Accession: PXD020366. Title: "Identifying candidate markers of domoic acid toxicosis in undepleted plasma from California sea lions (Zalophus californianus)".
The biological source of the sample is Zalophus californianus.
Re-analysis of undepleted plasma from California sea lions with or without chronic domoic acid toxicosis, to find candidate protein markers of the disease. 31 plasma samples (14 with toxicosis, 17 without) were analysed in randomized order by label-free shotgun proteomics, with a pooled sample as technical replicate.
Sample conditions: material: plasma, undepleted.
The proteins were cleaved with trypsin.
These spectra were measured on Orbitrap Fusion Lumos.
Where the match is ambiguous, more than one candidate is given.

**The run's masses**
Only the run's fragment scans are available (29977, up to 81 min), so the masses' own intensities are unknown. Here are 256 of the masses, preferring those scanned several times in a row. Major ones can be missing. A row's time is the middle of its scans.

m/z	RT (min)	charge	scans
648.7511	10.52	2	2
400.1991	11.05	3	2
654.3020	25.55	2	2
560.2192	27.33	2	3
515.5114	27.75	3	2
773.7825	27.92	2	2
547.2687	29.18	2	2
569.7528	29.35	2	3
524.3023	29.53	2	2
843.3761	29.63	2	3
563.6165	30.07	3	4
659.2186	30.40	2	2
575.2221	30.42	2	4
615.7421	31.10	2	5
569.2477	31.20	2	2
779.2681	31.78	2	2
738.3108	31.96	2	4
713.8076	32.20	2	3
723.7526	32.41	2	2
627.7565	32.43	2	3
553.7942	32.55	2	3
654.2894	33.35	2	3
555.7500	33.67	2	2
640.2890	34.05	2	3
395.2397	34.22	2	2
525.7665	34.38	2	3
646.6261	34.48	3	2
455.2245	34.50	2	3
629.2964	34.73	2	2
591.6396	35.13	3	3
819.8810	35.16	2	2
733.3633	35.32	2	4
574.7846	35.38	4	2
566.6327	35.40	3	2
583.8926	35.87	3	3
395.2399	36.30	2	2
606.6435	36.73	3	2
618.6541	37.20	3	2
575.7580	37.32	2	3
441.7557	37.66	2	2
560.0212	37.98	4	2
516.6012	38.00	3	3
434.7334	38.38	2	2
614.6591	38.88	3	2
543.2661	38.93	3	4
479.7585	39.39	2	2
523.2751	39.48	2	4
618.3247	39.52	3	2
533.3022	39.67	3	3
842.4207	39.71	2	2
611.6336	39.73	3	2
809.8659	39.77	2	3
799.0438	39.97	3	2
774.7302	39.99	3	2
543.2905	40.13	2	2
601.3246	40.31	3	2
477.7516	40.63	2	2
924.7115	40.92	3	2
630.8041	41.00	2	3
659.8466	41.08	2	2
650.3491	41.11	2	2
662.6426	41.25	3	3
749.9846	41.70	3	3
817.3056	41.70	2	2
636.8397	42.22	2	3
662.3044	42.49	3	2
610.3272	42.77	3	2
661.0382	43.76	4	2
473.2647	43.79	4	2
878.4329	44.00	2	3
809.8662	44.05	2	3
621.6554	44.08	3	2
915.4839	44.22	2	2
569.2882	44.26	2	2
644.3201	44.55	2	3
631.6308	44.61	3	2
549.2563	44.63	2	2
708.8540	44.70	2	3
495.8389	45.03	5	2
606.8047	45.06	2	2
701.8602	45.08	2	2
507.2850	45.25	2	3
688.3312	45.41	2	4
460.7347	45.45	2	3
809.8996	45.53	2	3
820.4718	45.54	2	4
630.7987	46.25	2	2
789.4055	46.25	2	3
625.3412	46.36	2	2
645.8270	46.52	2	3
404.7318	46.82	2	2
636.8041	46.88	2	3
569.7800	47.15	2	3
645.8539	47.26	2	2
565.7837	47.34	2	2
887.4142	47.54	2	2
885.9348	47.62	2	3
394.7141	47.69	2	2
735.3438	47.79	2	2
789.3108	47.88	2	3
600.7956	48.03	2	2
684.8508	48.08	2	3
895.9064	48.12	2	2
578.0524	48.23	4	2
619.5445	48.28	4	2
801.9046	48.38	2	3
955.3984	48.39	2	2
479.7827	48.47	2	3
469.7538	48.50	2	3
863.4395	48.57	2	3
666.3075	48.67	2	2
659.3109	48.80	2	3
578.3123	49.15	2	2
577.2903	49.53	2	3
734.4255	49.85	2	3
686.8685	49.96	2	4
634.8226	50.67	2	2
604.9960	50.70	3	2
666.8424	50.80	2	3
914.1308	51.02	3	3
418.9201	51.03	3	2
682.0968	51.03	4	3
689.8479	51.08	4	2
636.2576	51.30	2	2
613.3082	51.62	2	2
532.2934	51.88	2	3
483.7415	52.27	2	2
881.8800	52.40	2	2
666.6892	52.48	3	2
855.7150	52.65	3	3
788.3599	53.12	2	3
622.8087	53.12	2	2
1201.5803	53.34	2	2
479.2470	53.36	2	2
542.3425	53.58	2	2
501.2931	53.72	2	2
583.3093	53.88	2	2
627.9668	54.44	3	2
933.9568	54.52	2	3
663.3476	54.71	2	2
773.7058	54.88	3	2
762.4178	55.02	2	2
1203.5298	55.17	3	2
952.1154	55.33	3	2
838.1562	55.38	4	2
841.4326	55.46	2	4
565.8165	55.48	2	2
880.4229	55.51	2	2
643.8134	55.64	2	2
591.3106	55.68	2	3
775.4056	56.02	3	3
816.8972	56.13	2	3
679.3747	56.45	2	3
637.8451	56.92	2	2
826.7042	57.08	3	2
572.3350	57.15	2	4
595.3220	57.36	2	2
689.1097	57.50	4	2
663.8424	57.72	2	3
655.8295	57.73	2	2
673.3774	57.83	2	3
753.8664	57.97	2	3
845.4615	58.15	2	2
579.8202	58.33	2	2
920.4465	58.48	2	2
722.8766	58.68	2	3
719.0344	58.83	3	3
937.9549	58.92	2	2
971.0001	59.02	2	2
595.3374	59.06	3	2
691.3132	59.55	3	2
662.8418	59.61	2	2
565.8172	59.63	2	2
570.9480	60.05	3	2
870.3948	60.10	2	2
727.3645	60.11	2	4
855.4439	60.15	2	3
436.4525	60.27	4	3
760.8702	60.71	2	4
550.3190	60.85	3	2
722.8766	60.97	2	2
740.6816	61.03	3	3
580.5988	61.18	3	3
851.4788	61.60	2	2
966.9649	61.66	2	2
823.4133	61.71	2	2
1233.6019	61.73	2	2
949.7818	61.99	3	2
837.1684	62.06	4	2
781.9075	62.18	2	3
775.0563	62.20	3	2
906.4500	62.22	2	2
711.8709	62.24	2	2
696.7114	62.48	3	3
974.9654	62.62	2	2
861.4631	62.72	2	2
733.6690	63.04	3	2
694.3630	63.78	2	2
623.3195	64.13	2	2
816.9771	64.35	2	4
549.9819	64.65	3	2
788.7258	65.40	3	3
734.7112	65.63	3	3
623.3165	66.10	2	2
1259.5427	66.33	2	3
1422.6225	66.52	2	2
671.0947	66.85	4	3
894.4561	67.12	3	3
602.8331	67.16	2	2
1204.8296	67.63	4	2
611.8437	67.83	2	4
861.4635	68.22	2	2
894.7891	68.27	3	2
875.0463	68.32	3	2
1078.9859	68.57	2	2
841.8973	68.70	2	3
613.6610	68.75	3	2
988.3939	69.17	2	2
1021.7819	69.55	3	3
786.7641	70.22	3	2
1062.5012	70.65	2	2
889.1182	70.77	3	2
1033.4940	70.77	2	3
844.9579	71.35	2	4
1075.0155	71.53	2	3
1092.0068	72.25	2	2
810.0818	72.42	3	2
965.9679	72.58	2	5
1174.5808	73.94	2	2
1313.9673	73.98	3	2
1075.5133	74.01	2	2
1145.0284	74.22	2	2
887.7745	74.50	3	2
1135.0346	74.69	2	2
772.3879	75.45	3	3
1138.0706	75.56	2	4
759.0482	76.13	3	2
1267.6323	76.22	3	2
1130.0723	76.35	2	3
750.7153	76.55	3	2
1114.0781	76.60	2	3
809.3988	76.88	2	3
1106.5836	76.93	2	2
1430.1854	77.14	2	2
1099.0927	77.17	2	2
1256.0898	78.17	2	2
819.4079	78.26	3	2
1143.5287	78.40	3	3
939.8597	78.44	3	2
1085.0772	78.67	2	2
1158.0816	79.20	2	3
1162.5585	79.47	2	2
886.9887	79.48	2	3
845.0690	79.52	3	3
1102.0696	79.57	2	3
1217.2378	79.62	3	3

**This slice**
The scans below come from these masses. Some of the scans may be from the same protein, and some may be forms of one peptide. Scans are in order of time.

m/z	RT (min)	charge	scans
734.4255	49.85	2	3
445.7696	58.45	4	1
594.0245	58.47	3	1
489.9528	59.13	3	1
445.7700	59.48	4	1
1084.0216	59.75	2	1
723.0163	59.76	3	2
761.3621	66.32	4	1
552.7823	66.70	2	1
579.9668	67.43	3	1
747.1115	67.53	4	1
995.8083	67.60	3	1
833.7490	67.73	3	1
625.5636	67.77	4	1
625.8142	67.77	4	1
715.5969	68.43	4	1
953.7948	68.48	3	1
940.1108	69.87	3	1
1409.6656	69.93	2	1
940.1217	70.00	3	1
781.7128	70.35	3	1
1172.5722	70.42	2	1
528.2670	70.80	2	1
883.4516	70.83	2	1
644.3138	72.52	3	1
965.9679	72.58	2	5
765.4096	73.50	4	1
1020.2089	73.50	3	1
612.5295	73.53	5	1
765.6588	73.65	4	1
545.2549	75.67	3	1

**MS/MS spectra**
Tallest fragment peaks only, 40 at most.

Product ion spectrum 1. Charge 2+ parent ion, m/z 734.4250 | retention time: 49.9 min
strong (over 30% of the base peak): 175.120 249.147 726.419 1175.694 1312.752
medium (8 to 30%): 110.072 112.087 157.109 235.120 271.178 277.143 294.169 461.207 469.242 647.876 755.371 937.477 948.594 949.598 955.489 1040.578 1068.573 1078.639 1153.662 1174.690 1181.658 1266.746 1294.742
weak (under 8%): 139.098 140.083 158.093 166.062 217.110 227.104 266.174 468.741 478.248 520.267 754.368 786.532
Possible identities:
1. RHPEYAISLLLR | 90%
From: Albumin (ALB, A0A6J2DJK1)
Peak assignments: immonium H at 110.072, immonium R-17 at 112.087, y(1)-18 at 157.109, y(1)-17 at 158.093, y(1) at 175.120, a(2) at 266.174, y(2)-17 at 271.178, b(2)-17 at 277.143, b(2) at 294.169, int. PEYA at 461.207, b(8)-18^2 at 468.741, b(4) at 520.267, b(6) at 754.368, y(8) at 948.594, y(10) at 1174.690

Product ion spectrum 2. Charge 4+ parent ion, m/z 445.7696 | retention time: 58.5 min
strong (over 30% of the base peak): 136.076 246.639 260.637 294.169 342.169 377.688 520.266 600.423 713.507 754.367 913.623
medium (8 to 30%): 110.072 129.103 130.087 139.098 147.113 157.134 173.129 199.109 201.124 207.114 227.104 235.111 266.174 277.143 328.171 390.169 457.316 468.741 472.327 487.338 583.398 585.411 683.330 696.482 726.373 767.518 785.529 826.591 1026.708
Against scan 1, this peptide measures about 312.21 Da heavier. Shared peaks include that scan's b(2), b(4) and b(6). Shifted by that mass: that scan's y(1) to 487.338 (y(4) here).
Possible identities:
1. RHPEYAISLLLRLAK | 99%
From: Albumin (ALB, A0A6J2DJK1)
Peak assignments: immonium H at 110.072, y(1)-18 at 129.103, y(1)-17 at 130.087, immonium Y at 136.076, y(1) at 147.113, int. PE-28 at 199.109, y(2)-17 at 201.124, int. YA-28 at 207.114, int. PE at 227.104, int. YA at 235.111, b(4)^2 at 260.637, a(2) at 266.174, b(2)-17 at 277.143, b(2) at 294.169, b(5)^2 at 342.169, b(6)^2 at 377.688, int. PEY at 390.169, y(8)^2 at 457.316, b(8)-18^2 at 468.741, y(4) at 487.338, b(4) at 520.266, y(5)-17 at 583.398, y(5) at 600.423, b(5) at 683.330, y(6)-17 at 696.482, y(6) at 713.507, a(6) at 726.373, b(6) at 754.367, y(7) at 826.591, y(8) at 913.623, y(9) at 1026.708

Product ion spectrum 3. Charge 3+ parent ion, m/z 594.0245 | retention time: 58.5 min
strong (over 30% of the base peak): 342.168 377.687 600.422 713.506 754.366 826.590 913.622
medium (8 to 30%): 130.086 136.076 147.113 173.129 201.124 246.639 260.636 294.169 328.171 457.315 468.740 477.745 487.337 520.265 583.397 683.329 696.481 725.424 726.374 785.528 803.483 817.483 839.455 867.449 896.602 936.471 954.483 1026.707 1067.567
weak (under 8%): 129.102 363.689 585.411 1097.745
The same neutral mass as scan 2, in a different charge state and at about the same time. Recurring here: scan 2's y(1), y(4), y(5), y(6), y(7), y(8), y(8)^2 and y(9).
Possible identities:
1. RHPEYAISLLLRLAK | 99%
From: Albumin (ALB, A0A6J2DJK1)
Peak assignments: y(1)-18 at 129.102, y(1)-17 at 130.086, immonium Y at 136.076, y(1) at 147.113, y(2)-17 at 201.124, b(4)^2 at 260.636, b(2) at 294.169, b(5)^2 at 342.168, b(6)^2 at 377.687, y(8)^2 at 457.315, b(8)-18^2 at 468.740, b(8)^2 at 477.745, y(4) at 487.337, b(4) at 520.265, y(5)-17 at 583.397, y(5) at 600.422, b(5) at 683.329, y(6)-17 at 696.481, y(6) at 713.506, b(12)^2 at 725.424, a(6) at 726.374, b(6) at 754.366, y(14)-18^2 at 803.483, b(14)^2 at 817.483, y(7) at 826.590, a(7) at 839.455, b(7) at 867.449, y(8)-17 at 896.602, y(8) at 913.622, b(8)-18 at 936.471, b(8) at 954.483, y(9) at 1026.707, b(9) at 1067.567, y(10) at 1097.745

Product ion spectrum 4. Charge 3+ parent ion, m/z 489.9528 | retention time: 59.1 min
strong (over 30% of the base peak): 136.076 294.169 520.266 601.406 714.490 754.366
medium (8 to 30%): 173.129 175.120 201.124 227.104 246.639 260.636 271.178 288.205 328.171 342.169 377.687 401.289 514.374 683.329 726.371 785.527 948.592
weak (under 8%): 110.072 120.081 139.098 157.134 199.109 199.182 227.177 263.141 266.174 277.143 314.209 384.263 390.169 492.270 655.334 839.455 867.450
Same neutral mass as scan 1, at another charge, but 9 min later. Shared peaks include that scan's b(2), b(4), b(6), y(1) and y(8).
Possible identities:
1. RHPEYAISLLLR | 99%
From: Albumin (ALB, A0A6J2DJK1)
Peak assignments: immonium H at 110.072, immonium Y at 136.076, int. IS-28 at 173.129, y(1) at 175.120, int. PE-28 at 199.109, int. LL-28 at 199.182, int. IS at 201.124, int. PE at 227.104, int. LL at 227.177, b(4)^2 at 260.636, a(2) at 266.174, y(2)-17 at 271.178, b(2)-17 at 277.143, y(2) at 288.205, b(2) at 294.169, int. ISL at 314.209, b(5)^2 at 342.169, b(6)^2 at 377.687, y(3)-17 at 384.263, int. PEY at 390.169, y(3) at 401.289, a(4) at 492.270, y(4) at 514.374, b(4) at 520.266, y(5) at 601.406, a(5) at 655.334, b(5) at 683.329, y(6) at 714.490, a(6) at 726.371, b(6) at 754.366, y(7) at 785.527, a(7) at 839.455, b(7) at 867.450, y(8) at 948.592

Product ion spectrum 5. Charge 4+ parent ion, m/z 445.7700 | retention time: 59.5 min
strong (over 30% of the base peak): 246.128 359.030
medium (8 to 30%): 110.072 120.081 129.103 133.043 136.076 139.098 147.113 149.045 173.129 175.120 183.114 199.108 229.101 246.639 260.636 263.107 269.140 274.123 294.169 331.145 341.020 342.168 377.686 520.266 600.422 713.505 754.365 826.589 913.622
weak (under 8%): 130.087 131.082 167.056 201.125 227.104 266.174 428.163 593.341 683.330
The same neutral mass as scan 3, in a different charge state. The peaks in common include scan 3's b(5)^2, b(6), b(6)^2, y(1), y(5), y(6), y(7) and y(8).
Possible identities:
1. RHPEYAISLLLRLAK | 99%
From: Albumin (ALB, A0A6J2DJK1)
Peak assignments: immonium H at 110.072, y(1)-18 at 129.103, y(1)-17 at 130.087, immonium Y at 136.076, y(1) at 147.113, y(2)-17 at 201.125, b(4)^2 at 260.636, a(2) at 266.174, b(2) at 294.169, b(5)^2 at 342.168, b(6)^2 at 377.686, b(4) at 520.266, y(5) at 600.422, b(5) at 683.330, y(6) at 713.505, b(6) at 754.365, y(7) at 826.589, y(8) at 913.622

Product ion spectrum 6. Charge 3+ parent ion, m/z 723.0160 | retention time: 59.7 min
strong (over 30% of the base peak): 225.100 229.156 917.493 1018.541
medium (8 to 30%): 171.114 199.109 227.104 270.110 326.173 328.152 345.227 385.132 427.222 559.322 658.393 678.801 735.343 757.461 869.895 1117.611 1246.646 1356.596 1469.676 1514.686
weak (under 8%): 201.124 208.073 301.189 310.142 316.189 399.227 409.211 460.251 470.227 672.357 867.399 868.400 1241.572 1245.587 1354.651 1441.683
Possible identities:
1. SHC[Carbamidomethyl]LTEVERDELPGDLSPL | 90%
From: Albumin (ALB, A0A6J2DJK1)
Peak assignments: b(2) at 225.100, y(2) at 229.156, int. PGD at 270.110, y(3) at 316.189, b(3) at 385.132, int. PGDLS at 470.227, b(11)^2 at 678.801, b(12)^2 at 735.343, b(15)^2 at 869.895, b(11) at 1356.596, a(12) at 1441.683, b(12) at 1469.676

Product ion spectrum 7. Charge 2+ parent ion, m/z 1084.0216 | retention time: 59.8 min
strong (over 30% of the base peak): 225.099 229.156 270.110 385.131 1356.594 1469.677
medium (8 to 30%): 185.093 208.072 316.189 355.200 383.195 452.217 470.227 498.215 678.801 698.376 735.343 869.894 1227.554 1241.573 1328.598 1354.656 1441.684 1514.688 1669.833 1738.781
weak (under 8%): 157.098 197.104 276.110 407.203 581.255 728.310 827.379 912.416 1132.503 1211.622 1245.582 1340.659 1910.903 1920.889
The same neutral mass as scan 6, at another charge and at about the same time. The peaks in common include scan 6's b(3), b(11), b(11)^2, b(12), b(12)^2, b(15)^2, y(2) and y(3).
Possible identities:
1. SHC[Carbamidomethyl]LTEVERDELPGDLSPL | 99%
From: Albumin (ALB, A0A6J2DJK1)
Peak assignments: int. SP-28 at 157.098, int. SP at 185.093, a(2) at 197.104, b(2) at 225.099, y(2) at 229.156, int. PGD at 270.110, y(3) at 316.189, int. LPGD at 383.195, b(3) at 385.131, int. PGDLS at 470.227, b(4) at 498.215, b(5)-18 at 581.255, b(11)^2 at 678.801, y(7) at 698.376, b(6) at 728.310, b(12)^2 at 735.343, b(7) at 827.379, b(15)^2 at 869.894, b(10) at 1227.554, a(11) at 1328.598, b(11) at 1356.594, a(12) at 1441.684, b(12) at 1469.677, y(15) at 1669.833, b(15) at 1738.781, b(17)-18 at 1920.889

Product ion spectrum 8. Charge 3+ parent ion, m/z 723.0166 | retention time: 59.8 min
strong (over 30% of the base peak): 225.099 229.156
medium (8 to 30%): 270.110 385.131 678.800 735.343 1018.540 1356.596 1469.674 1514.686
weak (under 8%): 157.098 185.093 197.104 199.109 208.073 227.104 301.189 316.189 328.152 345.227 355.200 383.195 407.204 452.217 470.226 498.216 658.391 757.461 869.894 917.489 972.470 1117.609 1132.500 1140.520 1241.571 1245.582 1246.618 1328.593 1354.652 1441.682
Same neutral mass as scan 7, at another charge and at about the same time. The peaks in common include scan 7's b(4), b(11), b(11)^2, b(12), b(12)^2, b(15)^2, y(2) and y(3).
Possible identities:
1. SHC[Carbamidomethyl]LTEVERDELPGDLSPL | 90%
From: Albumin (ALB, A0A6J2DJK1)
Peak assignments: int. SP-28 at 157.098, int. SP at 185.093, a(2) at 197.104, b(2) at 225.099, y(2) at 229.156, int. PGD at 270.110, y(3) at 316.189, int. LPGD at 383.195, b(3) at 385.131, int. PGDLS at 470.226, b(4) at 498.216, b(11)^2 at 678.800, b(12)^2 at 735.343, b(15)^2 at 869.894, a(11) at 1328.593, b(11) at 1356.596, a(12) at 1441.682, b(12) at 1469.674

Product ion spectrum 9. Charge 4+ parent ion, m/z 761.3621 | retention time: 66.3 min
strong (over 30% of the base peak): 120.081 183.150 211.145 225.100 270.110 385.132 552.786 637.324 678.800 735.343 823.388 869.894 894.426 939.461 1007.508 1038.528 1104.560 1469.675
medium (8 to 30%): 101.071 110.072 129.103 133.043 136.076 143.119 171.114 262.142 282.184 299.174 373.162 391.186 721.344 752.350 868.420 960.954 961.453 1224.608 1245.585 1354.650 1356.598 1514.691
Relative to scan 7, this peptide measures about 875.39 Da heavier. Recurring here: that scan's b(2), b(3), b(11), b(11)^2, b(12), b(12)^2 and b(15)^2. Moved by the same mass: that scan's y(2) to 1104.560 (y(10) here).
Possible identities:
1. SHC[Carbamidomethyl]LTEVERDELPGDLSPLAADFVEDK | 99%
From: Albumin (ALB, A0A6J2DJK1)
Peak assignments: immonium H at 110.072, immonium F at 120.081, y(1)-18 at 129.103, immonium C(cam) at 133.043, int. LP-28 at 183.150, int. LP at 211.145, b(2) at 225.100, y(2) at 262.142, int. PGD at 270.110, int. PLA at 282.184, b(3) at 385.132, y(3) at 391.186, y(10)^2 at 552.786, y(5) at 637.324, b(11)^2 at 678.800, b(12)^2 at 735.343, y(6) at 752.350, y(7) at 823.388, b(15)^2 at 869.894, y(8) at 894.426, b(17)-18^2 at 960.954, b(17)-18^2 iso1 at 961.453, y(9) at 1007.508, y(10) at 1104.560, b(11) at 1356.598, b(12) at 1469.675

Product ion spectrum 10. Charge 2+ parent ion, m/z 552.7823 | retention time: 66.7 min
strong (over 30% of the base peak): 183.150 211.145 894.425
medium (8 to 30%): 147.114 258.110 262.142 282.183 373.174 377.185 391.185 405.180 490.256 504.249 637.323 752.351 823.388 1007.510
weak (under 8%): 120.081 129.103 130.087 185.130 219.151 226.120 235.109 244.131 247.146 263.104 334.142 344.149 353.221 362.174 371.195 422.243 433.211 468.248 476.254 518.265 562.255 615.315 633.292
Compared with scan 9, the neutral mass is about 1937.87 Da lighter. Recurring here: that scan's y(2), y(3), y(5), y(6), y(7), y(8) and y(9).
Possible identities:
1. PLAADFVEDK | 99%
From: Albumin (ALB, A0A6J2DJK1)
Peak assignments: immonium F at 120.081, y(1)-18 at 129.103, y(1)-17 at 130.087, y(1) at 147.114, a(2) at 183.150, int. LA at 185.130, b(2) at 211.145, int. FV-28 at 219.151, int. DF-28 at 235.109, y(2)-18 at 244.131, int. FV at 247.146, int. AAD at 258.110, y(2) at 262.142, int. DF at 263.104, b(3) at 282.183, int. ADF at 334.142, int. VED at 344.149, b(4) at 353.221, int. DFV at 362.174, int. LAAD at 371.195, y(3)-18 at 373.174, y(3) at 391.185, int. AADF at 405.180, int. ADFV at 433.211, b(5) at 468.248, y(4) at 490.256, b(6) at 615.315, y(5) at 637.323, y(6) at 752.351, y(7) at 823.388, y(8) at 894.425, y(9) at 1007.510

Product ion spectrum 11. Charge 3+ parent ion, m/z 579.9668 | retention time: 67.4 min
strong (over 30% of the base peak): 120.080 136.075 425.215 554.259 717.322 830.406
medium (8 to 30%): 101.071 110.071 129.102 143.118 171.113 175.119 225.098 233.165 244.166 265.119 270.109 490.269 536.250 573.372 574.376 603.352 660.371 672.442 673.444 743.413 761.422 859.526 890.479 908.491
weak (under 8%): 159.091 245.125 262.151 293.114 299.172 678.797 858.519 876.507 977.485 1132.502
Possible identities:
1. KDVFLGTFLYEYSR | 99%
From: Albumin (ALB, A0A6J2DJK1)
Peak assignments: immonium F at 120.080, immonium Y at 136.075, int. LG-28 at 143.118, int. LG at 171.113, y(1) at 175.119, y(2)-17 at 245.125, y(2) at 262.151, int. YE-28 at 265.119, int. YE at 293.114, y(3) at 425.215, b(4) at 490.269, y(4)-18 at 536.250, y(4) at 554.259, b(5) at 603.352, b(6) at 660.371, y(5) at 717.322, b(7)-18 at 743.413, b(7) at 761.422, y(6) at 830.406, b(8)-18 at 890.479, b(8) at 908.491

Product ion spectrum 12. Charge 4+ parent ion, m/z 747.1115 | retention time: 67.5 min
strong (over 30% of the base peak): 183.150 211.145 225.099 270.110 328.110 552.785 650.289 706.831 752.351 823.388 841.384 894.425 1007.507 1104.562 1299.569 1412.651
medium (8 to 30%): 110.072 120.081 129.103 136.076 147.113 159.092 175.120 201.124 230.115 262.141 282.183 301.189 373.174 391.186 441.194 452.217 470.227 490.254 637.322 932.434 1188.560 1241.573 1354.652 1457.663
Relative to scan 9, this peptide measures about 57.00 Da lighter. Shared peaks include scan 9's y(3), y(5), y(6), y(7), y(8), y(9), y(10) and y(10)^2. Moved by the same mass, divided by the ion's charge: that scan's b(11) to 1299.569, b(11)^2 to 650.289, b(12) to 1412.651, b(12)^2 to 706.831, b(15)^2 to 841.384.
Possible identities:
1. SHCLTEVERDELPGDLSPLAADFVEDK | 99%
From: Albumin (ALB, A0A6J2DJK1)
Peak assignments: immonium H at 110.072, immonium F at 120.081, y(1)-18 at 129.103, y(1) at 147.113, int. LP-28 at 183.150, int. LS at 201.124, int. LP at 211.145, b(2) at 225.099, y(2) at 262.141, int. PGD at 270.110, int. PLA at 282.183, b(3) at 328.110, y(3)-18 at 373.174, y(3) at 391.186, b(4) at 441.194, int. PGDLS at 470.227, y(4) at 490.254, y(10)^2 at 552.785, y(5) at 637.322, b(11)^2 at 650.289, b(12)^2 at 706.831, y(6) at 752.351, y(7) at 823.388, b(15)^2 at 841.384, y(8) at 894.425, b(17)-18^2 at 932.434, y(9) at 1007.507, y(10) at 1104.562, b(11) at 1299.569, b(12) at 1412.651

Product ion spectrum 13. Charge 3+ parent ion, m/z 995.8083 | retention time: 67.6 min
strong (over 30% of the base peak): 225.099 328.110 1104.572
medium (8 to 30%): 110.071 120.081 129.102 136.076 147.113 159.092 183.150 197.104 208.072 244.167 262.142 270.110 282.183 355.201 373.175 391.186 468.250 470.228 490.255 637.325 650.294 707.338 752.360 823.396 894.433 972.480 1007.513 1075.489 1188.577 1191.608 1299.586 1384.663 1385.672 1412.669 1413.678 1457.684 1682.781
The same neutral mass as scan 12, in a different charge state and at about the same time. Shared peaks include that scan's y(3), y(4), y(5), y(6), y(7), y(8), y(9) and y(10).
Possible identities:
1. SHCLTEVERDELPGDLSPLAADFVEDK | 99%
From: Albumin (ALB, A0A6J2DJK1)
Peak assignments: immonium H at 110.071, immonium F at 120.081, y(1)-18 at 129.102, y(1) at 147.113, a(2) at 197.104, b(2) at 225.099, y(2) at 262.142, int. PGD at 270.110, int. PLA at 282.183, b(3) at 328.110, y(3)-18 at 373.175, y(3) at 391.186, int. PLAAD at 468.250, int. PGDLS at 470.228, y(4) at 490.255, y(5) at 637.325, b(11)^2 at 650.294, y(6) at 752.360, y(7) at 823.396, y(8) at 894.433, y(9) at 1007.513, y(10) at 1104.572, y(11) at 1191.608, b(11) at 1299.586, a(12) at 1384.663, a(12) iso1 at 1385.672, b(12) at 1412.669, b(12) iso1 at 1413.678

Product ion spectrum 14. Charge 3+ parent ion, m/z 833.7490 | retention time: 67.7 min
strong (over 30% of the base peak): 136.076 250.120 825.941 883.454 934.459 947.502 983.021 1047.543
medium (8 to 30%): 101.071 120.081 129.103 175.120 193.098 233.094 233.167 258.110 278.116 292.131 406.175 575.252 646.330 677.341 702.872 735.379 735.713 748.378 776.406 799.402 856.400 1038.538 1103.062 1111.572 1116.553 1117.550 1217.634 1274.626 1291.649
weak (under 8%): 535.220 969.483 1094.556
Possible identities:
1. NYQEAKDVFLGTFLYEYSRR | 99%
From: Albumin (ALB, A0A6J2DJK1)
Peak assignments: immonium Q at 101.071, immonium F at 120.081, immonium Y at 136.076, y(1) at 175.120, a(2) at 250.120, int. QE at 258.110, b(2) at 278.116, int. YQ at 292.131, b(3) at 406.175, b(4) at 535.220, y(10)^2 at 646.330, y(11)^2 at 702.872, y(12)^2 at 776.406, y(13)^2 at 825.941, y(6)-17 at 856.400, y(14)^2 at 883.454, y(15)^2 at 947.502, y(7)-17 at 969.483, y(16)^2 at 983.021, y(17)-18^2 at 1038.538, y(17)^2 at 1047.543, y(18)-17^2 at 1103.062, y(18)^2 at 1111.572, y(8)-17 at 1116.553, y(8)-17 iso1 at 1117.550, y(10)-17 at 1274.626, y(10) at 1291.649

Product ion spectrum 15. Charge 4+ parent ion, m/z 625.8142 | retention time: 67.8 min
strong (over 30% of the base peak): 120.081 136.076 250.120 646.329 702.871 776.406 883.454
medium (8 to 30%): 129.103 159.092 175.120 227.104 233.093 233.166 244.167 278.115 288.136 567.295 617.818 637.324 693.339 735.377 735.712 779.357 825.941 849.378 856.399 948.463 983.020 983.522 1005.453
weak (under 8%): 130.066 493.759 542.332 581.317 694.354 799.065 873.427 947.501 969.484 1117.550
Possible identities:
1. NYQEAKDVFLGTFLYEYSRR selected as M+1 | 99%
From: Albumin (ALB, A0A6J2DJK1)
Peak assignments: immonium F at 120.081, immonium Y at 136.076, y(1) at 175.120, a(2) at 250.120, b(2) at 278.115, y(7)^2 at 493.759, y(8)^2 at 567.295, y(4) at 581.317, y(9)^2 at 617.818, y(10)-18^2 at 637.324, y(10)^2 at 646.329, y(5)-17 at 693.339, y(11)-17^2 at 694.354, y(11)^2 at 702.871, y(12)^2 at 776.406, y(13)^2 at 825.941, b(7) at 849.378, y(6)-17 at 856.399, y(6) at 873.427, y(14)^2 at 883.454, y(15)^2 at 947.501, y(7)-17 at 969.484, y(16)^2 at 983.020, y(16)^2 iso1 at 983.522

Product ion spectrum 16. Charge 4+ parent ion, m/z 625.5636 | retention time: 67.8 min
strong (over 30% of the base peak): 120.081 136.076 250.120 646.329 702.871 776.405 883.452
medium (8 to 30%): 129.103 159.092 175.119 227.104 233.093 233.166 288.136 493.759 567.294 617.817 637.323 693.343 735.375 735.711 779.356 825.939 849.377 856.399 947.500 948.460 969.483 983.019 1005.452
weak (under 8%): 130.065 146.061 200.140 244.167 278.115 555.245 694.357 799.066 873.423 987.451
The same neutral mass as scan 14, in a different charge state and at about the same time. The peaks in common include scan 14's y(1), y(10)^2, y(11)^2, y(12)^2, y(13)^2, y(14)^2, y(15)^2 and y(16)^2.
Possible identities:
1. NYQEAKDVFLGTFLYEYSRR | 99%
From: Albumin (ALB, A0A6J2DJK1)
Peak assignments: immonium F at 120.081, immonium Y at 136.076, y(1) at 175.119, int. AK at 200.140, a(2) at 250.120, b(2) at 278.115, y(7)^2 at 493.759, y(8)^2 at 567.294, y(9)^2 at 617.817, y(10)-18^2 at 637.323, y(10)^2 at 646.329, y(11)-17^2 at 694.357, y(11)^2 at 702.871, y(12)^2 at 776.405, y(13)^2 at 825.939, b(7) at 849.377, y(6)-17 at 856.399, y(6) at 873.423, y(14)^2 at 883.452, y(15)^2 at 947.500, y(7)-17 at 969.483, y(16)^2 at 983.019

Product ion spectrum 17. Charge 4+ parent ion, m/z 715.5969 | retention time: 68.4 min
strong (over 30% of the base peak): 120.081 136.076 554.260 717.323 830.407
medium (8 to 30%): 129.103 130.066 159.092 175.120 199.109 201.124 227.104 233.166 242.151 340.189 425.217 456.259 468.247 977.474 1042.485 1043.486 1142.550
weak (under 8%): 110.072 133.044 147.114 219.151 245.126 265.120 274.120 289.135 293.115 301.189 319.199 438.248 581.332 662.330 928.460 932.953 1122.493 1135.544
Against scan 11, this peptide measures about 1121.48 Da heavier. Recurring here: that scan's y(1), y(3), y(4), y(5) and y(6).
Possible identities:
1. EVC[Carbamidomethyl]KNYQEAKDVFLGTFLYEYSR | 90%
From: Albumin (ALB, A0A6J2DJK1)
Peak assignments: immonium F at 120.081, immonium C(cam) at 133.044, immonium Y at 136.076, y(1) at 175.120, a(2) at 201.124, y(2)-17 at 245.126, int. YE-28 at 265.120, int. C[Carbamidomethyl]K at 289.135, int. YE at 293.115, y(3) at 425.217, y(4) at 554.260, y(5) at 717.323, y(6) at 830.407, b(16)-18^2 at 932.953, y(7) at 977.474, b(9) at 1122.493, y(9) at 1135.544

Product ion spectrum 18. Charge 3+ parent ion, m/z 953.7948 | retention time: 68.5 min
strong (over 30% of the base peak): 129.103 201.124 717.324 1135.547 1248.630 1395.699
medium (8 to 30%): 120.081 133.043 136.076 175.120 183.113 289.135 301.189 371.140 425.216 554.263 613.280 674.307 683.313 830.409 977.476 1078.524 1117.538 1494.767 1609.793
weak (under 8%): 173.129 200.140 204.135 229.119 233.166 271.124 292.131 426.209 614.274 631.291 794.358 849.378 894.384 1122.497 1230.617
Same neutral mass as scan 17, at another charge and at about the same time. Recurring here: that scan's b(9), y(1), y(3), y(4), y(5), y(6), y(7) and y(9).
Possible identities:
1. EVC[Carbamidomethyl]KNYQEAKDVFLGTFLYEYSR | 99%
From: Albumin (ALB, A0A6J2DJK1)
Peak assignments: immonium F at 120.081, immonium C(cam) at 133.043, immonium Y at 136.076, y(1) at 175.120, int. AK at 200.140, a(2) at 201.124, b(2) at 229.119, int. C[Carbamidomethyl]K at 289.135, int. YQ at 292.131, b(3)-18 at 371.140, y(3) at 425.216, y(4) at 554.263, b(5)-18 at 613.280, b(5) at 631.291, b(11)-18^2 at 674.307, b(11)^2 at 683.313, y(5) at 717.324, b(6) at 794.358, y(6) at 830.409, y(7) at 977.476, y(8) at 1078.524, y(9)-18 at 1117.538, b(9) at 1122.497, y(9) at 1135.547, y(10)-18 at 1230.617, y(10) at 1248.630, y(11) at 1395.699, y(12) at 1494.767, y(13) at 1609.793

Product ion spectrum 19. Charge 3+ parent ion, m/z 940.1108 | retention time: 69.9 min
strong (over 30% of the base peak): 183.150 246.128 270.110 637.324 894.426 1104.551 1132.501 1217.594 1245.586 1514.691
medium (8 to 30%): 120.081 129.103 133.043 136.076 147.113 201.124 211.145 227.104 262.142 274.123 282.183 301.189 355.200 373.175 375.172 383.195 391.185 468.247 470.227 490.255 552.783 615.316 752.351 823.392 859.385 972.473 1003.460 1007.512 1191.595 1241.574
Against scan 13, this peptide measures about 167.09 Da lighter. Recurring here: scan 13's y(3), y(4), y(5), y(6), y(7), y(8), y(9) and y(11). Shifted by that mass: that scan's b(11) to 1132.501 (b(9) here), b(12) to 1245.586 (b(10) here).
Possible identities:
1. C[Carbamidomethyl]LTEVERDELPGDLSPLAADFVEDK | 90%
From: Albumin (ALB, A0A6J2DJK1)
Peak assignments: immonium F at 120.081, y(1)-18 at 129.103, a(1) at 133.043, y(1) at 147.113, int. LP-28 at 183.150, int. LS at 201.124, int. LP at 211.145, a(2) at 246.128, y(2) at 262.142, int. PGD at 270.110, b(2) at 274.123, int. PLA at 282.183, y(3)-18 at 373.175, b(3) at 375.172, int. LPGD at 383.195, y(3) at 391.185, int. PLAAD at 468.247, int. PGDLS at 470.227, y(4) at 490.255, y(10)^2 at 552.783, int. PLAADF at 615.316, y(5) at 637.324, y(6) at 752.351, y(7) at 823.392, y(8) at 894.426, b(8) at 1003.460, y(9) at 1007.512, b(9) at 1132.501, y(11) at 1191.595, a(10) at 1217.594, b(10) at 1245.586, b(13) at 1514.691

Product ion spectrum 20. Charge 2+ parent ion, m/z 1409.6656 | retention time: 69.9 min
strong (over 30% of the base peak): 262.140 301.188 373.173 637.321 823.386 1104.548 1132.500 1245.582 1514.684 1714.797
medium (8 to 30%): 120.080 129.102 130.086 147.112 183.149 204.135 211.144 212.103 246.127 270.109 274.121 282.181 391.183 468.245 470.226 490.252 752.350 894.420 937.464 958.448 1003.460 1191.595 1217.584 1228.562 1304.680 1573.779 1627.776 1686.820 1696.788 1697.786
The same neutral mass as scan 19, in a different charge state and at about the same time. The peaks in common include scan 19's y(2), y(3), y(4), y(5), y(6), y(7), y(8) and y(11).
Possible identities:
1. C[Carbamidomethyl]LTEVERDELPGDLSPLAADFVEDK | 90%
From: Albumin (ALB, A0A6J2DJK1)
Peak assignments: immonium F at 120.080, y(1)-18 at 129.102, y(1)-17 at 130.086, y(1) at 147.112, int. LP-28 at 183.149, int. LP at 211.144, a(2) at 246.127, y(2) at 262.140, int. PGD at 270.109, b(2) at 274.121, int. PLA at 282.181, y(3)-18 at 373.173, y(3) at 391.183, int. PLAAD at 468.245, int. PGDLS at 470.226, y(4) at 490.252, y(5) at 637.321, y(6) at 752.350, y(7) at 823.386, y(8) at 894.420, b(8) at 1003.460, y(10) at 1104.548, b(9) at 1132.500, y(11) at 1191.595, a(10) at 1217.584, b(10)-17 at 1228.562, b(10) at 1245.582, y(12) at 1304.680, b(13) at 1514.684, y(15) at 1573.779, b(14) at 1627.776, b(15)-18 at 1696.788, b(15)-17 at 1697.786, b(15) at 1714.797

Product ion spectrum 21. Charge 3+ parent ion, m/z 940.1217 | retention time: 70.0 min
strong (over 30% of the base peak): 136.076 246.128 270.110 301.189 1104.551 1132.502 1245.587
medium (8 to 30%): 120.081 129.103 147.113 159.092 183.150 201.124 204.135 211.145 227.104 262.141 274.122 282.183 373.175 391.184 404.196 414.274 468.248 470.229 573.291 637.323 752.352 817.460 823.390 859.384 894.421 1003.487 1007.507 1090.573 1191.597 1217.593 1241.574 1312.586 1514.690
Same neutral mass as scan 20, in a different charge state and at about the same time. Shared peaks include scan 20's y(1), y(2), y(3), y(5), y(6), y(7), y(8) and y(11).
Possible identities:
1. C[Carbamidomethyl]LTEVERDELPGDLSPLAADFVEDK | 99%
From: Albumin (ALB, A0A6J2DJK1)
Peak assignments: immonium F at 120.081, y(1)-18 at 129.103, y(1) at 147.113, int. LP-28 at 183.150, int. LS at 201.124, int. LP at 211.145, a(2) at 246.128, y(2) at 262.141, int. PGD at 270.110, b(2) at 274.122, int. PLA at 282.183, y(3)-18 at 373.175, y(3) at 391.184, int. PLAAD at 468.248, int. PGDLS at 470.229, y(5) at 637.323, y(6) at 752.352, y(7) at 823.390, y(8) at 894.421, y(9) at 1007.507, b(9) at 1132.502, y(11) at 1191.597, a(10) at 1217.593, b(10) at 1245.587, b(13) at 1514.690

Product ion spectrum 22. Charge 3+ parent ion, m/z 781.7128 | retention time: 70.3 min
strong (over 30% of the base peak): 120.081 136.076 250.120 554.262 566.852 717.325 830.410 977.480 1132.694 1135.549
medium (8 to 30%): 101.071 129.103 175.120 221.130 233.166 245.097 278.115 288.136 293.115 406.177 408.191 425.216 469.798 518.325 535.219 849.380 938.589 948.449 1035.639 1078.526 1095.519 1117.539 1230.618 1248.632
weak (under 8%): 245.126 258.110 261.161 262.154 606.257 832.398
Against scan 14, this peptide measures about 156.11 Da lighter. Shared peaks include scan 14's b(2), b(3), b(4) and y(1). Moved by the same mass: scan 14's y(10) to 1135.549 (y(9) here).
Possible identities:
1. NYQEAKDVFLGTFLYEYSR | 99%
From: Albumin (ALB, A0A6J2DJK1)
Peak assignments: immonium Q at 101.071, immonium F at 120.081, immonium Y at 136.076, y(1) at 175.120, int. FL-28 at 233.166, y(2)-17 at 245.126, a(2) at 250.120, int. QE at 258.110, int. FL at 261.161, y(2) at 262.154, b(2) at 278.115, int. YE at 293.115, b(3) at 406.177, y(3)-17 at 408.191, y(3) at 425.216, b(4) at 535.219, y(4) at 554.262, b(5) at 606.257, y(5) at 717.325, y(6) at 830.410, b(7) at 849.380, b(8) at 948.449, y(7) at 977.480, y(8) at 1078.526, b(9) at 1095.519, y(9)-18 at 1117.539, y(9) at 1135.549, y(10)-18 at 1230.618, y(10) at 1248.632

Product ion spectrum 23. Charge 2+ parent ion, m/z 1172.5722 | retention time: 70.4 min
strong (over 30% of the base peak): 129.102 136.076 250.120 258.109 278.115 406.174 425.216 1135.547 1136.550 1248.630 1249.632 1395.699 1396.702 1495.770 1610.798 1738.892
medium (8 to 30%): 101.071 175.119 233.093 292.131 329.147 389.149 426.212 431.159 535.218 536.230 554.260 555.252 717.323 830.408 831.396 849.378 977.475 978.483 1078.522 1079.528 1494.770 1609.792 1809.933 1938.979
Possible identities:
1. NYQEAKDVFLGTFLYEYSR selected as M+1 | 99%
From: Albumin (ALB, A0A6J2DJK1)
Peak assignments: immonium Q at 101.071, immonium Y at 136.076, y(1) at 175.119, a(2) at 250.120, int. QE at 258.109, b(2) at 278.115, int. YQ at 292.131, int. QEA at 329.147, b(3)-17 at 389.149, b(3) at 406.174, y(3) at 425.216, b(4) at 535.218, y(4) at 554.260, y(5) at 717.323, y(6) at 830.408, b(7) at 849.378, y(7) at 977.475, y(7) iso1 at 978.483, y(8) at 1078.522, y(8) iso1 at 1079.528, y(9) at 1135.547, y(9) iso1 at 1136.550, y(10) at 1248.630, y(10) iso1 at 1249.632, y(11) at 1395.699, y(11) iso1 at 1396.702, y(12) at 1494.770, y(12) iso1 at 1495.770, y(13) at 1609.792, y(13) iso1 at 1610.798

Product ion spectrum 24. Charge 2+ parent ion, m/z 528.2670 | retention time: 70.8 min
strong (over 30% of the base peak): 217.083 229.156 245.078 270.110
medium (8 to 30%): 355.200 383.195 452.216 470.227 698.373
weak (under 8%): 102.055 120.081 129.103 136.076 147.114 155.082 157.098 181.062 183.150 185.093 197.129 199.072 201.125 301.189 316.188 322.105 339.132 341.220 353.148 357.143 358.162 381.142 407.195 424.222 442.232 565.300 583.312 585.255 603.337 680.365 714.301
Compared with scan 6, the neutral mass is about 1111.51 Da lighter. The peaks in common include scan 6's y(2) and y(3). Moved by the same mass: scan 6's b(12) to 358.162 (b(3) here).
Possible identities:
1. DELPGDLSPL | 55%
From: Albumin (ALB, A0A6J2DJK1), if the peptide is right
Peak assignments: immonium E at 102.055, int. PG at 155.082, int. SP-28 at 157.098, int. SP at 185.093, int. LS at 201.125, a(2) at 217.083, y(2) at 229.156, b(2) at 245.078, int. PGD at 270.110, y(3) at 316.188, b(3) at 358.162, int. LPGD at 383.195, int. PGDLS at 470.227, y(6)-18 at 583.312, y(7)-18 at 680.365, y(7) at 698.373

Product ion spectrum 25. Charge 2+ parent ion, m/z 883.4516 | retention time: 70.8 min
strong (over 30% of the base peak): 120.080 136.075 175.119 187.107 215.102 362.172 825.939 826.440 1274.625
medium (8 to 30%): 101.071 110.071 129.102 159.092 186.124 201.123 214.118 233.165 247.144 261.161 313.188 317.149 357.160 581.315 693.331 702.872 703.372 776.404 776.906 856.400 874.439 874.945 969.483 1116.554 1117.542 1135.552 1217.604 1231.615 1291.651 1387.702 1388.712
Relative to scan 14, the neutral mass is about 733.34 Da lighter. Recurring here: that scan's y(1), y(10), y(11)^2, y(12)^2 and y(13)^2.
Possible identities:
1. DVFLGTFLYEYSRR | 90%
From: Albumin (ALB, A0A6J2DJK1)
Peak assignments: immonium F at 120.080, immonium Y at 136.075, y(1) at 175.119, a(2) at 187.107, b(2) at 215.102, int. FL-28 at 233.165, int. VF at 247.144, int. FL at 261.161, b(3) at 362.172, y(4) at 581.315, y(5)-17 at 693.331, y(11)^2 at 702.872, y(11)^2 iso1 at 703.372, y(12)^2 at 776.404, y(12)^2 iso1 at 776.906, y(13)^2 at 825.939, y(13)^2 iso1 at 826.440, y(6)-17 at 856.400, p-18^2 at 874.439, p-17^2 at 874.945, y(7)-17 at 969.483, y(8)-17 at 1116.554, y(9)-17 at 1217.604, y(10)-17 at 1274.625, y(10) at 1291.651, y(11)-17 at 1387.702, y(11)-17 iso1 at 1388.712

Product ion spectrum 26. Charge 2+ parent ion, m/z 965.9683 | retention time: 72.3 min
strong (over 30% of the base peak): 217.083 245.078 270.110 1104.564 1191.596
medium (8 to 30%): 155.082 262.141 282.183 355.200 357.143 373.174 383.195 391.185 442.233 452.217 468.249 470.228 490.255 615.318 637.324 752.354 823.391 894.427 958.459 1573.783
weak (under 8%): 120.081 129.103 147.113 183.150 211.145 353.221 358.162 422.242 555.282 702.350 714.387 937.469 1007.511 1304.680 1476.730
Compared with scan 10, the neutral mass is about 826.37 Da heavier. Recurring here: scan 10's y(2), y(3), y(4), y(5), y(6), y(7), y(8) and y(9).
Possible identities:
1. DELPGDLSPLAADFVEDK | 99%
From: Albumin (ALB, A0A6J2DJK1)
Peak assignments: immonium F at 120.081, y(1)-18 at 129.103, y(1) at 147.113, int. PG at 155.082, int. LP-28 at 183.150, int. LP at 211.145, a(2) at 217.083, b(2) at 245.078, y(2) at 262.141, int. PGD at 270.110, int. PLA at 282.183, int. PLAA at 353.221, b(3) at 358.162, y(3)-18 at 373.174, int. LPGD at 383.195, y(3) at 391.185, int. PLAAD at 468.249, int. PGDLS at 470.228, y(4) at 490.255, int. PLAADF at 615.318, y(5) at 637.324, y(6) at 752.354, y(7) at 823.391, y(8) at 894.427, y(9) at 1007.511, y(10) at 1104.564, y(11) at 1191.596, y(12) at 1304.680, y(14) at 1476.730, y(15) at 1573.783

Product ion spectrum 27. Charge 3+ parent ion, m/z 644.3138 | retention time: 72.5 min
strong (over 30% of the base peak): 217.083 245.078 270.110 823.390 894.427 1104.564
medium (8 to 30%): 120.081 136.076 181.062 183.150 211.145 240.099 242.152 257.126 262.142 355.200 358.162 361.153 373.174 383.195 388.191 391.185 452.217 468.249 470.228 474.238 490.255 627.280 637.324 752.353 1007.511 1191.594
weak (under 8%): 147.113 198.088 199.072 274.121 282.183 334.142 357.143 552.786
The same neutral mass as scan 26, in a different charge state and at about the same time. Recurring here: that scan's y(4), y(5), y(6), y(7), y(8), y(9), y(10) and y(11).
Possible identities:
1. DELPGDLSPLAADFVEDK | 99%
From: Albumin (ALB, A0A6J2DJK1)
Peak assignments: immonium F at 120.081, y(1) at 147.113, int. LP-28 at 183.150, int. LP at 211.145, a(2) at 217.083, b(2) at 245.078, y(2) at 262.142, int. PGD at 270.110, int. PLA at 282.183, int. ADF at 334.142, b(3) at 358.162, y(3)-18 at 373.174, int. LPGD at 383.195, y(3) at 391.185, int. PLAAD at 468.249, int. PGDLS at 470.228, y(4) at 490.255, y(10)^2 at 552.786, y(5) at 637.324, y(6) at 752.353, y(7) at 823.390, y(8) at 894.427, y(9) at 1007.511, y(10) at 1104.564, y(11) at 1191.594

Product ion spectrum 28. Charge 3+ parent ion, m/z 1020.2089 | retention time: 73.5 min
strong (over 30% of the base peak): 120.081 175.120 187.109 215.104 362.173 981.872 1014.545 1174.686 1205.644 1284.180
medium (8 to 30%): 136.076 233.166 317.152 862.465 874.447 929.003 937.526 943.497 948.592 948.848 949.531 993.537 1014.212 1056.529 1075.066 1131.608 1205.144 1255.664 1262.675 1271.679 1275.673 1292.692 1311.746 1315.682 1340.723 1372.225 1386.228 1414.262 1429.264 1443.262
Compared with scan 25, the neutral mass is about 1292.72 Da heavier. The peaks in common include that scan's b(2), b(3) and y(1).
Possible identities:
1. DVFLGTFLYEYSRRHPEYAISLLLR | 90%
From: Albumin (ALB, A0A6J2DJK1)
Peak assignments: immonium F at 120.081, immonium Y at 136.076, y(1) at 175.120, a(2) at 187.109, b(2) at 215.104, b(3) at 362.173, b(14)^2 at 874.447, y(15)^2 at 937.526, y(8) at 948.592, y(23)^3 at 948.848, y(24)^3 at 981.872, y(16)-17^2 at 993.537, p-18^3 at 1014.212, p-17^3 at 1014.545, y(17)-17^2 at 1075.066, y(18)-17^2 at 1131.608, y(10) at 1174.686, y(19)-17^2 at 1205.144, y(19)-17^2 iso1 at 1205.644, y(20)-17^2 at 1255.664, y(21)-17^2 at 1284.180, y(21)^2 at 1292.692, y(11) at 1311.746, y(22)-17^2 at 1340.723, b(23)^2 at 1386.228, y(23)-17^2 at 1414.262

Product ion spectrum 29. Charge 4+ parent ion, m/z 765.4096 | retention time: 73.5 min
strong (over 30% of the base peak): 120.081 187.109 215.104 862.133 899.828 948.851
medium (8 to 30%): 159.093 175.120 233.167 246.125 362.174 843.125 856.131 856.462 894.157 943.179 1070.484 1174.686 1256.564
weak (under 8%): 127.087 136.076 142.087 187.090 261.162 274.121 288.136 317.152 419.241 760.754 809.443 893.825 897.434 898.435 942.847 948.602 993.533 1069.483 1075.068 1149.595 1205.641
The same neutral mass as scan 28, in a different charge state and at about the same time. Shared peaks include that scan's b(2), b(3), y(1), y(8), y(10) and y(23)^3.
Possible identities:
1. DVFLGTFLYEYSRRHPEYAISLLLR | 90%
From: Albumin (ALB, A0A6J2DJK1)
Peak assignments: immonium F at 120.081, immonium Y at 136.076, y(1) at 175.120, a(2) at 187.109, b(2) at 215.104, int. FL-28 at 233.167, int. FL at 261.162, b(3) at 362.174, y(19)^3 at 809.443, y(20)^3 at 843.125, y(21)^3 at 862.133, y(22)^3 at 899.828, y(8) at 948.602, y(23)^3 at 948.851, y(16)-17^2 at 993.533, y(17)-17^2 at 1075.068, y(10) at 1174.686

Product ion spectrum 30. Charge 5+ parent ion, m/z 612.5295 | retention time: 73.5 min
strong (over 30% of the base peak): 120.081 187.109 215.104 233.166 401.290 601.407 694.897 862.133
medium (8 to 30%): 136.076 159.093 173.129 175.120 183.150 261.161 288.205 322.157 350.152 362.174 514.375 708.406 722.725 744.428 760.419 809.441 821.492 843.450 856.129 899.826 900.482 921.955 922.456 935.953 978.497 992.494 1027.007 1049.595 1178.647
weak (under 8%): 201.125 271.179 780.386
The same neutral mass as scan 29, at another charge and at about the same time. The peaks in common include scan 29's b(2), b(3), y(1), y(19)^3, y(21)^3 and y(22)^3.
Possible identities:
1. DVFLGTFLYEYSRRHPEYAISLLLR | 90%
From: Albumin (ALB, A0A6J2DJK1)
Peak assignments: immonium F at 120.081, immonium Y at 136.076, int. IS-28 at 173.129, y(1) at 175.120, a(2) at 187.109, int. IS at 201.125, b(2) at 215.104, int. FL-28 at 233.166, int. FL at 261.161, y(2)-17 at 271.179, y(2) at 288.205, b(3) at 362.174, y(3) at 401.290, y(4) at 514.375, y(5) at 601.407, y(17)^3 at 722.725, y(18)^3 at 760.419, y(19)^3 at 809.441, y(21)^3 at 862.133, y(22)^3 at 899.826

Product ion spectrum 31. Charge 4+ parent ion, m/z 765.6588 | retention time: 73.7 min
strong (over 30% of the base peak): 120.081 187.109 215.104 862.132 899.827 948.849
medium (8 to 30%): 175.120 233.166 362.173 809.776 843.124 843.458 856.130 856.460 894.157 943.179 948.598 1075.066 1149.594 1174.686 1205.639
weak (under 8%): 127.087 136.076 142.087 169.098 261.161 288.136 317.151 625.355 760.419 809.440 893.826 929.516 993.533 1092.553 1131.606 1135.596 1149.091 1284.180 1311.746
Possible identities:
1. DVFLGTFLYEYSRRHPEYAISLLLR selected as M+1 | 90%
From: Albumin (ALB, A0A6J2DJK1)
Peak assignments: immonium F at 120.081, immonium Y at 136.076, y(1) at 175.120, a(2) at 187.109, b(2) at 215.104, int. FL-28 at 233.166, int. FL at 261.161, b(3) at 362.173, y(15)^3 at 625.355, y(18)^3 at 760.419, y(19)^3 at 809.440, y(19)^3 iso1 at 809.776, y(20)^3 at 843.124, y(20)^3 iso1 at 843.458, y(21)^3 at 862.132, y(22)^3 at 899.827, y(8) at 948.598, y(23)^3 at 948.849, y(16)-17^2 at 993.533, y(17)-17^2 at 1075.066, y(18)-17^2 at 1131.606, y(10) at 1174.686, y(21)-17^2 at 1284.180, y(11) at 1311.746

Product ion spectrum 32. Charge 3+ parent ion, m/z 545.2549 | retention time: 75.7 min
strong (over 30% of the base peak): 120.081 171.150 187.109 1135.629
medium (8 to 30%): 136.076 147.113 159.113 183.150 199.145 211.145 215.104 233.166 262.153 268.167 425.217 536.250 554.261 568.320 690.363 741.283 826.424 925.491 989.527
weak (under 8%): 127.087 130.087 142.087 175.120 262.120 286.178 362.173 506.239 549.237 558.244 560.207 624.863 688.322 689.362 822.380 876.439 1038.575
Against scan 11, this peptide measures about 104.14 Da lighter. The peaks in common include that scan's y(1), y(2) and y(3).
Possible identities:
1. DVFLGTFLYEYSR + an aluminium ion in place of three protons (+23.958 Da) (site open) | 75%
From: Albumin (ALB, A0A6J2DJK1), if the peptide is right
Peak assignments: immonium F at 120.081, immonium Y at 136.076, y(1) at 175.120, a(2) at 187.109, b(2) at 215.104, y(2) at 262.153, b(3) at 362.173, y(3) at 425.217, y(4)-18 at 560.207, y(5) at 741.283

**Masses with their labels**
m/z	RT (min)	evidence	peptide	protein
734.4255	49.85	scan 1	RHPEYAISLLLR	ALB
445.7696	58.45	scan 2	RHPEYAISLLLRLAK	ALB
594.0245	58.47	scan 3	RHPEYAISLLLRLAK	ALB
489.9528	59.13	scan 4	RHPEYAISLLLR	ALB
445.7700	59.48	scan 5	RHPEYAISLLLRLAK	ALB
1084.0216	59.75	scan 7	SHC[Carbamidomethyl]LTEVERDELPGDLSPL	ALB
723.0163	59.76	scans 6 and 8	SHC[Carbamidomethyl]LTEVERDELPGDLSPL	ALB
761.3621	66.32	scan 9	SHC[Carbamidomethyl]LTEVERDELPGDLSPLAADFVEDK	ALB
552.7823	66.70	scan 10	PLAADFVEDK	ALB
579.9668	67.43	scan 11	KDVFLGTFLYEYSR	ALB
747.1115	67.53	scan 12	SHCLTEVERDELPGDLSPLAADFVEDK	ALB
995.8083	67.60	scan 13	SHCLTEVERDELPGDLSPLAADFVEDK	ALB
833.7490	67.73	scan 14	NYQEAKDVFLGTFLYEYSRR	ALB
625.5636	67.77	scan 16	NYQEAKDVFLGTFLYEYSRR	ALB
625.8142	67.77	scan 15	NYQEAKDVFLGTFLYEYSRR selected as M+1	ALB
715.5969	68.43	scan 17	EVC[Carbamidomethyl]KNYQEAKDVFLGTFLYEYSR	ALB
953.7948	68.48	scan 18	EVC[Carbamidomethyl]KNYQEAKDVFLGTFLYEYSR	ALB
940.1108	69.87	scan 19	C[Carbamidomethyl]LTEVERDELPGDLSPLAADFVEDK	ALB
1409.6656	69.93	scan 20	C[Carbamidomethyl]LTEVERDELPGDLSPLAADFVEDK	ALB
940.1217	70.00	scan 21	C[Carbamidomethyl]LTEVERDELPGDLSPLAADFVEDK	ALB
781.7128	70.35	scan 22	NYQEAKDVFLGTFLYEYSR	ALB
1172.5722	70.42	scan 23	NYQEAKDVFLGTFLYEYSR selected as M+1	ALB
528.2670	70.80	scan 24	DELPGDLSPL (uncertain)	ALB, if the peptide is right
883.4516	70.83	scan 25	DVFLGTFLYEYSRR	ALB
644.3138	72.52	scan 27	DELPGDLSPLAADFVEDK	ALB
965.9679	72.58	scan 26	DELPGDLSPLAADFVEDK	ALB
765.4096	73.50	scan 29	DVFLGTFLYEYSRRHPEYAISLLLR	ALB
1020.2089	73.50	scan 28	DVFLGTFLYEYSRRHPEYAISLLLR	ALB
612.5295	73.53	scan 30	DVFLGTFLYEYSRRHPEYAISLLLR	ALB
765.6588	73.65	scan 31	DVFLGTFLYEYSRRHPEYAISLLLR selected as M+1	ALB
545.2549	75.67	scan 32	DVFLGTFLYEYSR + an aluminium ion in place of three protons (+23.958 Da) (site open) (uncertain)	ALB, if the peptide is right

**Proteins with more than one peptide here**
- Scans 1, 2, 3, 4, 5, 6, 7, 8, 9, 10, 11, 12, 13, 14, 15, 16, 17, 18, 19, 20, 21, 22, 23, 25, 26, 27, 28, 29, 30 and 31: 13 peptides of Albumin (ALB, A0A6J2DJK1). These scans cover residues 311-375 of its 608 residues. Scans 24 and 32 may belong here too.